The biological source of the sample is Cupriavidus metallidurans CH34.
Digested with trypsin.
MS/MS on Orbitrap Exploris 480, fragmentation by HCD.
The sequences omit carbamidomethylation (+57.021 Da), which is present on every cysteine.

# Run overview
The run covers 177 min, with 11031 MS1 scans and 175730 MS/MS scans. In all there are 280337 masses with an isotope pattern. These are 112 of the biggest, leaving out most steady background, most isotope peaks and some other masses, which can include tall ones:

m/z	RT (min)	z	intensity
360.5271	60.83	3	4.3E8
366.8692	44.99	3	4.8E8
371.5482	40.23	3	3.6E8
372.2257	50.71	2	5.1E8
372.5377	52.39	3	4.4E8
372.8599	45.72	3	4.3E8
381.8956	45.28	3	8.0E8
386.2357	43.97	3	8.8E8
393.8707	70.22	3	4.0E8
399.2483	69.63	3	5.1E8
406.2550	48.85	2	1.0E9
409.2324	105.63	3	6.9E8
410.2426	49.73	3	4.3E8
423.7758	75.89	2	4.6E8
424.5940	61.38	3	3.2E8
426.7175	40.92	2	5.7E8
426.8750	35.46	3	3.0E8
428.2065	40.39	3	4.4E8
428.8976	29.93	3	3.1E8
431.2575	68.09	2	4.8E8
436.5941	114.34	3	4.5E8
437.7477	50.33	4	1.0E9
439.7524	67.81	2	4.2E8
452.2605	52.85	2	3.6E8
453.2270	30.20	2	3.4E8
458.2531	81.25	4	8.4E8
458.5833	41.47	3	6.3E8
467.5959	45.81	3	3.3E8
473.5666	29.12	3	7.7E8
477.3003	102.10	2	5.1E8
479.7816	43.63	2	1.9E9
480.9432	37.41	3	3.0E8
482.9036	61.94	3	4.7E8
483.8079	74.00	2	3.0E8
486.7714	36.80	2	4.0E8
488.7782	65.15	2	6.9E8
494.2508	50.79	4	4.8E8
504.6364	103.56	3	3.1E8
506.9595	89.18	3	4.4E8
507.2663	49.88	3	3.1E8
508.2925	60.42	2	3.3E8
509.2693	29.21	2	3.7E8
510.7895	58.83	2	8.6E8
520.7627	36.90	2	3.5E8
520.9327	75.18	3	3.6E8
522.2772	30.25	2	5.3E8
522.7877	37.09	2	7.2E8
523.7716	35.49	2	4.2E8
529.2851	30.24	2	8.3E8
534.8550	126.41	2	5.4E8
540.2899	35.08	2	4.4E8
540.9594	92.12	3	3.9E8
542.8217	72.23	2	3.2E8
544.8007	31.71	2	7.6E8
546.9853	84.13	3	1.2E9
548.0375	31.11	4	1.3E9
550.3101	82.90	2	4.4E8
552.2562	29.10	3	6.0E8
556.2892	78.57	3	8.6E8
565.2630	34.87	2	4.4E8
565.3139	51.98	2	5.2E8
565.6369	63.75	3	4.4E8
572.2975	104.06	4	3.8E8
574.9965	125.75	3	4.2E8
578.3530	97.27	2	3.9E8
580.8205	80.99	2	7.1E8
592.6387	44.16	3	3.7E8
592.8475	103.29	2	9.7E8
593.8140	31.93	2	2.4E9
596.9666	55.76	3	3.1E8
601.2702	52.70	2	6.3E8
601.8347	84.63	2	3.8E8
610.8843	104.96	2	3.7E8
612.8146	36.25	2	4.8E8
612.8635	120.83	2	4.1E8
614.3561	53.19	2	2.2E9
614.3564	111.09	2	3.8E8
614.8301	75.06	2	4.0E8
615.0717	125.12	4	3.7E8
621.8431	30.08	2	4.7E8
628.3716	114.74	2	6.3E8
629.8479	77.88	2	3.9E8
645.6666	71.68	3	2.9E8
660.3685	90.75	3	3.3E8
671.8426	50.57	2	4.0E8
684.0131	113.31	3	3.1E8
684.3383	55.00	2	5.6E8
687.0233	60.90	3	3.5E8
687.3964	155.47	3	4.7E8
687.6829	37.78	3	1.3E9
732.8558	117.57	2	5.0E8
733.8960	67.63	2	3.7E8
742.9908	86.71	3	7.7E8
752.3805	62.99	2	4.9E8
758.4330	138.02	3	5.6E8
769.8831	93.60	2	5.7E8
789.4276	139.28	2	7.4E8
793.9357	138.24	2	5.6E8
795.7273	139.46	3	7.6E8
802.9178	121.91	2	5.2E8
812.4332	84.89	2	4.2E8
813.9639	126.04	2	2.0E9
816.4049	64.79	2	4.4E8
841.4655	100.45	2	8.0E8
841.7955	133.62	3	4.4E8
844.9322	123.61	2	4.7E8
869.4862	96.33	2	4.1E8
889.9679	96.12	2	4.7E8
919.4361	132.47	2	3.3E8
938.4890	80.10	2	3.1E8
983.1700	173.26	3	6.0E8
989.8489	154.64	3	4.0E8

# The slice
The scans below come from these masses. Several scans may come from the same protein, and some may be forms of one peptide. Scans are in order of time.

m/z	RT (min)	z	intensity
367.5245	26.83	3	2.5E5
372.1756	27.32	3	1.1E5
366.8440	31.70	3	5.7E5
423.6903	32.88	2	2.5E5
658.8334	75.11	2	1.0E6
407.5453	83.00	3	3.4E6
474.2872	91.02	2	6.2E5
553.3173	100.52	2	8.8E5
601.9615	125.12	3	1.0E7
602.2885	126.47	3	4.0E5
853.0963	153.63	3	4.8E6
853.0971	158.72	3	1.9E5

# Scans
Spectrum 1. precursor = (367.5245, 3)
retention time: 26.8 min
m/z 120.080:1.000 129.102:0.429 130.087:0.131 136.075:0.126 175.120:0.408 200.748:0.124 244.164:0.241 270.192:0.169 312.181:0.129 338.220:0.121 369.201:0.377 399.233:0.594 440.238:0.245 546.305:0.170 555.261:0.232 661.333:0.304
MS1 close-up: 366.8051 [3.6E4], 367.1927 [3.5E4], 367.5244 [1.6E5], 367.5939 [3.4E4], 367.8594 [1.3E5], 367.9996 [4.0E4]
Fragment assignments: 175.120 (y1 +R), 312.181 (y2 +H), 369.201 (y3 +G), 440.238 (y4 +A), 555.261 (y5 +D), 270.192 (b2 +RL), 399.233 (b3 +E), 546.305 (b4 +F), 661.333 (b5 +D), 120.080 (immonium F)
Call: RLEFDAGHR 99%
From: 6-carboxy-5,6,7,8-tetrahydropterin synthase (ptpS, Q1LN21)

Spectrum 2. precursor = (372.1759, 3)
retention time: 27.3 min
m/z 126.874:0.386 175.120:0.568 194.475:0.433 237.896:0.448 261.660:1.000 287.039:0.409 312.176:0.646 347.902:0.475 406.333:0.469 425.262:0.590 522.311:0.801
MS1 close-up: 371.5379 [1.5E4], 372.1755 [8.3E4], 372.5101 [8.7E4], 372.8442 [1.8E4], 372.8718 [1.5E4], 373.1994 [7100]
Fragment assignments: 175.120 (y1 +R), 312.176 (y2 +H), 425.262 (y3 +L), 522.311 (y4 +P), 261.660 (y4(2+))
Call: M[+15.9949]CEGVPLHR 98%
From: Short-chain dehydrogenase/reductase SDR (Rmet_1851, Q1LM96)

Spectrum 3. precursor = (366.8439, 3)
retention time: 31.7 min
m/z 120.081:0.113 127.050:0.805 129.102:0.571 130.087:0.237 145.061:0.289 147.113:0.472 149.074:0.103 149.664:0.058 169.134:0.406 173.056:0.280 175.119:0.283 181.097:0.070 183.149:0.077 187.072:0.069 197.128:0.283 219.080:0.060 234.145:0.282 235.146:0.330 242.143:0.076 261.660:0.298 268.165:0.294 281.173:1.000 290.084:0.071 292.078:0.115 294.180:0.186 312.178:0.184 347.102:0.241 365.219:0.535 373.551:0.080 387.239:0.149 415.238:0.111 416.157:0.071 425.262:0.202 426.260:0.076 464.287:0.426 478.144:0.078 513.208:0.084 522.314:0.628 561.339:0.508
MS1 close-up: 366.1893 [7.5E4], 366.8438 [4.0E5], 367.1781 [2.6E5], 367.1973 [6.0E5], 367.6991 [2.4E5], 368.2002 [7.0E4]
Compared with scan 2, this peptide measures about 16.00 Da lighter. Shared peaks include scan 2's y1, y2, y3, y4 and y4(2+).
Fragment assignments: 175.119 (y1 +R), 312.178 (y2 +H), 425.262 (y3 +L), 522.314 (y4 +P), 261.660 (y4(2+)), 292.078 (b2 +MC), 478.144 (b4 +EG)
Call: MCEGVPLHR 99%
From: Short-chain dehydrogenase/reductase SDR (Rmet_1851, Q1LM96)

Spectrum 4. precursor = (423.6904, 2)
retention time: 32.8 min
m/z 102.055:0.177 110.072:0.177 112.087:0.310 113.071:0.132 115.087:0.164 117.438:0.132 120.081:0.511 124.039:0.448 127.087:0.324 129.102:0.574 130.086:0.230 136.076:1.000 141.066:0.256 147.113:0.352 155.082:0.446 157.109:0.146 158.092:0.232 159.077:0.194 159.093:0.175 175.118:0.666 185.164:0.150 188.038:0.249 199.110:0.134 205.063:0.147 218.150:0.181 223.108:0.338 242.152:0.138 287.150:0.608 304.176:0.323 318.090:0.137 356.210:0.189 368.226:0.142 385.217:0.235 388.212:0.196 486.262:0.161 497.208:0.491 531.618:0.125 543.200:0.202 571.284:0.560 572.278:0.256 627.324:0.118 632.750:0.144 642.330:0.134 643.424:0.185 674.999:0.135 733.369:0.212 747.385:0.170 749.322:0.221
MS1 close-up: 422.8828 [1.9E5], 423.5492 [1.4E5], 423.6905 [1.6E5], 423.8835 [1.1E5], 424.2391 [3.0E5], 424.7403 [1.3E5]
Fragment assignments: none made
Call: not identified

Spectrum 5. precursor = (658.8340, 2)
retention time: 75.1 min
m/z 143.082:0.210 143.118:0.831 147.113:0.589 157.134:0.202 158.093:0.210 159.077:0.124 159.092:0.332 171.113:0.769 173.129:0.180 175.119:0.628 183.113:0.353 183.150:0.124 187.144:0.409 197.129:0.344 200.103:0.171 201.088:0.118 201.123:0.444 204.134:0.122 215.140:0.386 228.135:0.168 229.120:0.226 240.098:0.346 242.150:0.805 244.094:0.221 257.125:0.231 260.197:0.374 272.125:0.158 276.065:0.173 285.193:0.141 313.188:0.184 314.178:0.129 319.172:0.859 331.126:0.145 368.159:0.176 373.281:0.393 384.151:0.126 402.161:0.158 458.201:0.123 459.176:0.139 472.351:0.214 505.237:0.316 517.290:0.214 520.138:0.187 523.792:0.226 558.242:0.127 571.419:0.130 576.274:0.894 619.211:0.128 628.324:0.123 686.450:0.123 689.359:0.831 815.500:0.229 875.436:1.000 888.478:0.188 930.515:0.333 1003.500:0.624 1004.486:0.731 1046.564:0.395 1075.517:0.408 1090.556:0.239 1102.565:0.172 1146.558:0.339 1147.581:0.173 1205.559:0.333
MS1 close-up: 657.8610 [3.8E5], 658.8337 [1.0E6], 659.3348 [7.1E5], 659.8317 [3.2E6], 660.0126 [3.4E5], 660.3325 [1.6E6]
Fragment assignments: 175.119 (y1 +R), 319.172 (y3 +GS), 505.237 (y5 +AD), 576.274 (y6 +A), 689.359 (y7 +I), 875.436 (y8 +W), 1004.486 (y9 +E), 1075.517 (y10 +A), 1146.558 (y11 +A), 171.113 (b2 +GI), 242.150 (b3 +A), 313.188 (b4 +A), 158.093 (y1-NH3), 143.118 (a2), 285.193 (a4), 143.082 (int. AA), 201.088 (int. AE), 244.094 (int. ADG), 272.125 (int. AAE), 331.126 (int. ADGS), 458.201 (int. AAEW), 159.092 (immonium W)
Call: GIAAEWIAADGSR 99%
From: Short-chain dehydrogenase/reductase SDR (Rmet_1851, Q1LM96)

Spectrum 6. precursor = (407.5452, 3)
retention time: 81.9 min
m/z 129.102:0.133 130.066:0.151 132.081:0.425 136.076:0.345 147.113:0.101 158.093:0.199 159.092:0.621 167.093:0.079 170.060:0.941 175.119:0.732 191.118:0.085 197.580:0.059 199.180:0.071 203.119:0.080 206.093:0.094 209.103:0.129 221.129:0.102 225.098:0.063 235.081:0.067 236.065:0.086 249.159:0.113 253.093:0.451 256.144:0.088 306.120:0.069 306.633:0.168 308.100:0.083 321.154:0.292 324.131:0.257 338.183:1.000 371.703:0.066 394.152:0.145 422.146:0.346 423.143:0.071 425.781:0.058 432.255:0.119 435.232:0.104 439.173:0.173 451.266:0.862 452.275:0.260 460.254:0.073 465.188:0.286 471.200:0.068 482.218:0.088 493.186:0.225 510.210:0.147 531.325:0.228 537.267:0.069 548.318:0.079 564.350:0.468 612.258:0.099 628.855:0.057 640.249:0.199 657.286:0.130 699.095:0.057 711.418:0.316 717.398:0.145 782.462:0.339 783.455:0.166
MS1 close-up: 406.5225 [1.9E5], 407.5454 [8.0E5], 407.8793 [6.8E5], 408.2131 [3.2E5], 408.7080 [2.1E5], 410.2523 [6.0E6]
Fragment assignments: 175.119 (y1 +R), 338.183 (y2 +Y), 451.266 (y3 +I), 564.350 (y4 +L), 711.418 (y5 +F), 782.462 (y6 +A), 439.173 (b3 +WDH), 510.210 (b4 +A), 158.093 (y1-NH3), 321.154 (y2-NH3), 482.218 (a4), 209.103 (int. HA), 225.098 (int. DH-CO), 253.093 (int. DH), 324.131 (int. DHA), 471.200 (int. DHAF), 136.076 (immonium Y), 159.092 (immonium W)
Call: WDHAFLIYR 99%
From: 6-carboxy-5,6,7,8-tetrahydropterin synthase (ptpS, Q1LN21)

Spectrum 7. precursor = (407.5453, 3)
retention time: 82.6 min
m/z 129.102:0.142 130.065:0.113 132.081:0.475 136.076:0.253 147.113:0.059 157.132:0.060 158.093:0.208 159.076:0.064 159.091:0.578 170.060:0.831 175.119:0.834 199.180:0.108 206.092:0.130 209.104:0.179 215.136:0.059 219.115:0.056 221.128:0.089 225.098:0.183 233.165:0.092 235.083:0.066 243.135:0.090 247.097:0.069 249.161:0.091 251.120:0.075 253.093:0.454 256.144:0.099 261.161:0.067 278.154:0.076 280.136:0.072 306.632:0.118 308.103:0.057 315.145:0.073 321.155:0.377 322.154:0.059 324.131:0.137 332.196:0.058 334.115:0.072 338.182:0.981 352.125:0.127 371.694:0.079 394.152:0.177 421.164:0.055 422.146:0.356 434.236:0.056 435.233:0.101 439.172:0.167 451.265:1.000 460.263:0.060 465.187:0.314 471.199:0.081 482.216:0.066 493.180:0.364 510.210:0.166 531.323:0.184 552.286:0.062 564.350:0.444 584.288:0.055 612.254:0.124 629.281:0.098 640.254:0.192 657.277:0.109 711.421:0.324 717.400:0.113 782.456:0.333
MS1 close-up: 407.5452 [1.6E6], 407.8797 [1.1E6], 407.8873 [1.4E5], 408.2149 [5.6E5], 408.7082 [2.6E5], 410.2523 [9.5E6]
Same precursor as scan 6. Recurring here: that scan's b3, b4, y1, y2, y3, y4, y5 and y6.
Fragment assignments: 175.119 (y1 +R), 338.182 (y2 +Y), 451.265 (y3 +I), 564.350 (y4 +L), 711.421 (y5 +F), 782.456 (y6 +A), 460.263 (y7(2+) +H), 439.172 (b3 +WDH), 510.210 (b4 +A), 657.277 (b5 +F), 158.093 (y1-NH3), 321.155 (y2-NH3), 434.236 (y3-NH3), 421.164 (b3-H2O), 482.216 (a4), 629.281 (a5), 209.104 (int. HA), 225.098 (int. DH-CO), 233.165 (int. FL-CO), 253.093 (int. DH), 261.161 (int. FL), 324.131 (int. DHA), 332.196 (int. AFL), 471.199 (int. DHAF), 136.076 (immonium Y), 159.091 (immonium W)
Call: WDHAFLIYR 99%
From: 6-carboxy-5,6,7,8-tetrahydropterin synthase (ptpS, Q1LN21)

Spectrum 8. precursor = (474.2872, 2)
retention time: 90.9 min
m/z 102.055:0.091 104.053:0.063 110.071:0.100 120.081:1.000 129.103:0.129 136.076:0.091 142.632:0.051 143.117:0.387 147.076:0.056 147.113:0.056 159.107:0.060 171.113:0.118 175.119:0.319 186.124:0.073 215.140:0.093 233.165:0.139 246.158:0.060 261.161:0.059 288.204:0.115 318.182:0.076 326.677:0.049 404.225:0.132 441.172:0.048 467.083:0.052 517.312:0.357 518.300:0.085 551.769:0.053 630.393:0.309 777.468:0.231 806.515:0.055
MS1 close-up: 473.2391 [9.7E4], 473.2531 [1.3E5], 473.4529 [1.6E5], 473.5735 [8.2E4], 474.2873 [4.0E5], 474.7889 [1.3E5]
Fragment assignments: 175.119 (y1 +R), 404.225 (y3 +TQ), 517.312 (y4 +L), 630.393 (y5 +L), 777.468 (y6 +F), 171.113 (b2 +GL), 318.182 (b3 +F), 143.117 (a2), 215.140 (int. LT), 233.165 (int. LF-CO), 261.161 (int. LF), 120.081 (immonium F)
Call: GLFLLTQR 99%
From: Short-chain dehydrogenase/reductase SDR (Rmet_1851, Q1LM96)

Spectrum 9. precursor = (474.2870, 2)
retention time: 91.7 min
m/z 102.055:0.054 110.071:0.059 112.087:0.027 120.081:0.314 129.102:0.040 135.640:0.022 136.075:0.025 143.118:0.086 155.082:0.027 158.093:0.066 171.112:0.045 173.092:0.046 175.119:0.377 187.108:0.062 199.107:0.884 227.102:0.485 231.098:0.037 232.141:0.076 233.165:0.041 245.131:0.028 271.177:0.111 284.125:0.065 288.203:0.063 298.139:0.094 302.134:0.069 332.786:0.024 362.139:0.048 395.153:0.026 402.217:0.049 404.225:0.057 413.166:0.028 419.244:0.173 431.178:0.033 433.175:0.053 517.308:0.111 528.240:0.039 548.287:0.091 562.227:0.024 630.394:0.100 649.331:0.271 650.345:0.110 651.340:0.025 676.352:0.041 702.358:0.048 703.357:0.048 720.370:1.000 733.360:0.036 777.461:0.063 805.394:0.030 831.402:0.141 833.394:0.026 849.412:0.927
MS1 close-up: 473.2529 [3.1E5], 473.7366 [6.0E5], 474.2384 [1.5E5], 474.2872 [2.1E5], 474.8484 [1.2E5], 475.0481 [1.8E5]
The same precursor as scan 8. Recurring here: scan 8's b2, y1, y3, y4, y5 and y6.
Fragment assignments: 175.119 (y1 +R), 404.225 (y3 +TQ), 517.308 (y4 +L), 630.394 (y5 +L), 777.461 (y6 +F), 171.112 (b2 +GL), 158.093 (y1-NH3), 143.118 (a2), 112.087 (immonium R-NH3), 120.081 (immonium F)
Call: GLFLLTQR 98%
From: Short-chain dehydrogenase/reductase SDR (Rmet_1851, Q1LM96)

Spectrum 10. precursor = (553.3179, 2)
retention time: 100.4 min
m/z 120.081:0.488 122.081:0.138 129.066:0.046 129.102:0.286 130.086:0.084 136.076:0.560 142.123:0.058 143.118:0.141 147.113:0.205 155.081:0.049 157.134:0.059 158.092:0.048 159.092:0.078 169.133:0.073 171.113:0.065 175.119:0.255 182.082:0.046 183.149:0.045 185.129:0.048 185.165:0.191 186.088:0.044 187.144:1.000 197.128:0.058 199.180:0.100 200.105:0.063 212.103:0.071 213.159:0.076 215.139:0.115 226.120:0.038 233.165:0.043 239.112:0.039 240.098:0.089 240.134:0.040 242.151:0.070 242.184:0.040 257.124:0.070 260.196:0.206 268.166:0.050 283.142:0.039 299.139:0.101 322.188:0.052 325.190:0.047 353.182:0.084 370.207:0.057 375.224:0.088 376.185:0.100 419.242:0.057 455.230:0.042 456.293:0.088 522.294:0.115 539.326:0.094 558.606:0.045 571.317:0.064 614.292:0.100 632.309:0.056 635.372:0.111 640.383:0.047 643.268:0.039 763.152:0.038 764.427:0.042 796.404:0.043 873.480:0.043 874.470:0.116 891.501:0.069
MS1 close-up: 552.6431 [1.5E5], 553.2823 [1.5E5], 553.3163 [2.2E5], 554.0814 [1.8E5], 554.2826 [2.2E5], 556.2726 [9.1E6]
Fragment assignments: 147.113 (y1 +K), 260.196 (y2 +L), 375.224 (y3 +D), 522.294 (y4 +F), 635.372 (y5 +L), 891.501 (y7 +QQ), 215.139 (b2 +TI), 129.102 (y1-H2O), 130.086 (y1-NH3), 242.184 (y2-H2O), 873.480 (y7-H2O), 874.470 (y7-NH3), 197.128 (b2-H2O), 325.190 (b3-H2O), 187.144 (a2), 370.207 (int. IQQ), 376.185 (int. LFD), 120.081 (immonium F)
Call: TIQQLFDLK 99%
From: Short-chain dehydrogenase/reductase SDR (Rmet_1851, Q1LM96)

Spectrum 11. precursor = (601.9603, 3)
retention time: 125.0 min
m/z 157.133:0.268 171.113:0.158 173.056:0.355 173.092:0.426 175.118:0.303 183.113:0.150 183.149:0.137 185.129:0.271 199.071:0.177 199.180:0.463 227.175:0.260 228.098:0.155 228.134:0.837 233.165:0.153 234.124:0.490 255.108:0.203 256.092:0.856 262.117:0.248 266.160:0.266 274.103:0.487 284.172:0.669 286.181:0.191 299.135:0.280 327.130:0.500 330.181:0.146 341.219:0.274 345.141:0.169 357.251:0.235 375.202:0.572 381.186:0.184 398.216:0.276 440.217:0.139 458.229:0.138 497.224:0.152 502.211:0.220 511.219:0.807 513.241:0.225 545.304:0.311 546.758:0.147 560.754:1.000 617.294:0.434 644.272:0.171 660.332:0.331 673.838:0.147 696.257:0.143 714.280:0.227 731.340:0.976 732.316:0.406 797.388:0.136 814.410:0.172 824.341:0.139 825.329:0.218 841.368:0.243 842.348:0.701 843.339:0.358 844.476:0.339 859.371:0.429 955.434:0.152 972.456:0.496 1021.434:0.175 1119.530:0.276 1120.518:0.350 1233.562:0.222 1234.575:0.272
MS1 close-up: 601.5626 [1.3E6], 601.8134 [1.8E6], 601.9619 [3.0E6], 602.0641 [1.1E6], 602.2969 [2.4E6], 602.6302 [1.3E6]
Fragment assignments: 284.172 (y2 +HK), 398.216 (y3 +N), 513.241 (y4 +D), 644.272 (y5 +M), 859.371 (y7 +QS), 972.456 (y8 +L), 1119.530 (y9 +F), 1233.562 (y10 +N), 617.294 (y10(2+)), 673.838 (y11(2+) +L), 173.056 (b2 +GD), 274.103 (b3 +T), 345.141 (b4 +A), 458.229 (b5 +L), 266.160 (y2-H2O), 381.186 (y3-NH3), 714.280 (y6-NH3), 841.368 (y7-H2O), 842.348 (y7-NH3), 955.434 (y8-NH3), 256.092 (b3-H2O), 327.130 (b4-H2O), 440.217 (b5-H2O), 814.410 (b8-H2O), 341.219 (int. LLN), 375.202 (int. LNF), 1234.575 (y10 iso1)
Call: GDTALLNFLQSMDNHK 99%
From: 6-carboxy-5,6,7,8-tetrahydropterin synthase (ptpS, Q1LN21)

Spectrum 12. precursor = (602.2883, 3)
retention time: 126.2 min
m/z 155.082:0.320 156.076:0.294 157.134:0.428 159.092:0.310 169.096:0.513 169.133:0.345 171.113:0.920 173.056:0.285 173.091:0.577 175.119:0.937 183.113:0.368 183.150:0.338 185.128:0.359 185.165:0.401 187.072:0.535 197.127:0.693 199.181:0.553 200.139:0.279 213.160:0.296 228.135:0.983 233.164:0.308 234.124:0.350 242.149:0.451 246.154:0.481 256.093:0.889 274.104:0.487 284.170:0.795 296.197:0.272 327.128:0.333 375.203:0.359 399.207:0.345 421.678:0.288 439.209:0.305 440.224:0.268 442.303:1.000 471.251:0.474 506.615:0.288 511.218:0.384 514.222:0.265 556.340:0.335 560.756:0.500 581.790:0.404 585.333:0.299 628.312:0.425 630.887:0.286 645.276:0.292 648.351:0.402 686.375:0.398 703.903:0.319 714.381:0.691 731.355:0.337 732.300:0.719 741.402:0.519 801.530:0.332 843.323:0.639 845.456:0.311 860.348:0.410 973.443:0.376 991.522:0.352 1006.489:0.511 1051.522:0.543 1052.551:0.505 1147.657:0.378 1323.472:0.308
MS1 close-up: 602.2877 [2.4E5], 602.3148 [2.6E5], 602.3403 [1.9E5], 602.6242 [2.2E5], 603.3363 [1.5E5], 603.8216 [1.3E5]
Relative to scan 11, this peptide measures about 0.98 Da heavier. Recurring here: that scan's b2, b3 and y2. Moved by the same mass: that scan's y4 to 514.222, y7 to 860.348, y8 to 973.443.
Fragment assignments: 284.170 (y2 +HK), 514.222 (y4 +DN[+0.9840]), 645.276 (y5 +M), 732.300 (y6 +S), 860.348 (y7 +Q), 973.443 (y8 +L), 560.756 (y9(2+) +F), 173.056 (b2 +GD), 274.104 (b3 +T), 843.323 (y7-NH3), 421.678 (y7-H2O(2+)), 256.093 (b3-H2O), 327.128 (b4-H2O), 375.203 (int. LNF)
Call: GDTALLNFLQSMDN[+0.9840]HK 98%
From: 6-carboxy-5,6,7,8-tetrahydropterin synthase (ptpS, Q1LN21)

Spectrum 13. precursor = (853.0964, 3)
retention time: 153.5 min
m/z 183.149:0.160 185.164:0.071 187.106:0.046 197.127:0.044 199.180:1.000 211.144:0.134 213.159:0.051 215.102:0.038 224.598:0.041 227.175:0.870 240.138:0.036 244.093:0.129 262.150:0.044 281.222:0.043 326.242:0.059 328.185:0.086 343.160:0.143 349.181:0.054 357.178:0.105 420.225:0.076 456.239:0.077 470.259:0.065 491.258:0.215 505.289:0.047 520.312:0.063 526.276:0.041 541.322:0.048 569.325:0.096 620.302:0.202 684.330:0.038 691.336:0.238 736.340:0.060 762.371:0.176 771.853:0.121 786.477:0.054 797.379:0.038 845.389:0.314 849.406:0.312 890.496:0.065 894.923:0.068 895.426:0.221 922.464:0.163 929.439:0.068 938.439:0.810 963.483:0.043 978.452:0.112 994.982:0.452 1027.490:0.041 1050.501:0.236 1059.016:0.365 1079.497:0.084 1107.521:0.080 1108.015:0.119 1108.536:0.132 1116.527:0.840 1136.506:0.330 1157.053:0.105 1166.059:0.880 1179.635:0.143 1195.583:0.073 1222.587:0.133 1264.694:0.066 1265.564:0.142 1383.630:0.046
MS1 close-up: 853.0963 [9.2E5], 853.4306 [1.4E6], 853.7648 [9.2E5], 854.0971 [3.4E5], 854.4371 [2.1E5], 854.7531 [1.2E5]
Fragment assignments: 213.159 (b2 +LV), 326.242 (b3 +L), 244.093 (y2-H2O), 185.164 (a2)
Call: LVLFETPNCWAEVSAPLSLPAQD 60%
From: 6-carboxy-5,6,7,8-tetrahydropterin synthase (ptpS, Q1LN21), if the peptide is right

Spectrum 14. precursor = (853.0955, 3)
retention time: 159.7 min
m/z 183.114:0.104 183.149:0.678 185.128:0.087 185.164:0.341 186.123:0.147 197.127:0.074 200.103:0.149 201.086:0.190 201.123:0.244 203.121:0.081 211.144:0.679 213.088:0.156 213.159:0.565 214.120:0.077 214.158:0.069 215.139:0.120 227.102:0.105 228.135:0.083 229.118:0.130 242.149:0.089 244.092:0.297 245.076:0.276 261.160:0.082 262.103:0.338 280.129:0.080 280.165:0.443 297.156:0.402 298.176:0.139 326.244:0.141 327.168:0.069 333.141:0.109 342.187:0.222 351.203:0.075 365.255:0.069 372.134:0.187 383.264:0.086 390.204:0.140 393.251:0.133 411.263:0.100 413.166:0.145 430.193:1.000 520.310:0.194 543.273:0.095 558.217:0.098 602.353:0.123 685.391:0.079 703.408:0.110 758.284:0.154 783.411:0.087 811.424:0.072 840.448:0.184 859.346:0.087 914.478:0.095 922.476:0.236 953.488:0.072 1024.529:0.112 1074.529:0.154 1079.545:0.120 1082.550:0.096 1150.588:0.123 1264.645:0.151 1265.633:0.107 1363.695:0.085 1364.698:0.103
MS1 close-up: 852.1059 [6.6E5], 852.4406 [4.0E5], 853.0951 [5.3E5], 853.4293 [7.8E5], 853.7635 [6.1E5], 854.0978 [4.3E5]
Fragment assignments: 262.103 (y2 +QD), 333.141 (y3 +A), 430.193 (y4 +P), 543.273 (y5 +L), 840.448 (y8 +PLS), 213.159 (b2 +LV), 326.244 (b3 +L), 602.353 (b5 +FE), 703.408 (b6 +T), 1074.529 (b9 +PNC), 244.092 (y2-H2O), 245.076 (y2-NH3), 413.166 (y4-NH3), 685.391 (b6-H2O), 185.164 (a2), 280.165 (int. PLS-H2O), 297.156 (int. PAQ), 298.176 (int. PLS), 372.134 (int. PNC), 390.204 (int. LFE), 411.263 (int. PLSL), 558.217 (int. PNCW)
Call: LVLFETPNCWAEVSAPLSLPAQD 90%
From: 6-carboxy-5,6,7,8-tetrahydropterin synthase (ptpS, Q1LN21)
Another precursor seems to contribute: EAAGPLTLEAALSLAAGSNFNLSAAAK (3+), giving 201.086 (b2), 953.488 (b10), 1024.529 (b11), 1079.545 (y11), 1150.588 (y12)

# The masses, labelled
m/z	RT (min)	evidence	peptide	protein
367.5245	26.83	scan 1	RLEFDAGHR	ptpS
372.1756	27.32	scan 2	M[+15.9949]CEGVPLHR	Short-chain dehydrogenase/reductase SDR (Q1LM96)
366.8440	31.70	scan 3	MCEGVPLHR	Short-chain dehydrogenase/reductase SDR (Q1LM96)
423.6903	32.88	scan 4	unknown	-
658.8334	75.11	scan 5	GIAAEWIAADGSR	Short-chain dehydrogenase/reductase SDR (Q1LM96)
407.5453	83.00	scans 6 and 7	WDHAFLIYR	ptpS
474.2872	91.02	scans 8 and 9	GLFLLTQR	Short-chain dehydrogenase/reductase SDR (Q1LM96)
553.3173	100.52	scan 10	TIQQLFDLK	Short-chain dehydrogenase/reductase SDR (Q1LM96)
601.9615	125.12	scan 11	GDTALLNFLQSMDNHK	ptpS
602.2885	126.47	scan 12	GDTALLNFLQSMDN[+0.9840]HK	ptpS
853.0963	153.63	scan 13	LVLFETPNCWAEVSAPLSLPAQD (uncertain)	ptpS, if the peptide is right
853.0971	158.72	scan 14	LVLFETPNCWAEVSAPLSLPAQD	ptpS

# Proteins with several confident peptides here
- Scans 1, 6, 7, 11, 12 and 14: 4 peptides of 6-carboxy-5,6,7,8-tetrahydropterin synthase (ptpS, Q1LN21). These scans cover residues 10-18, 74-98 and 136-158 of its 158 residues. Scan 13 may belong here too.
- Scans 2, 3, 5, 8, 9 and 10: 4 peptides of Short-chain dehydrogenase/reductase SDR (Rmet_1851, Q1LM96). These scans cover residues 3-11, 60-72, 123-130 and 216-224 of its 260 residues.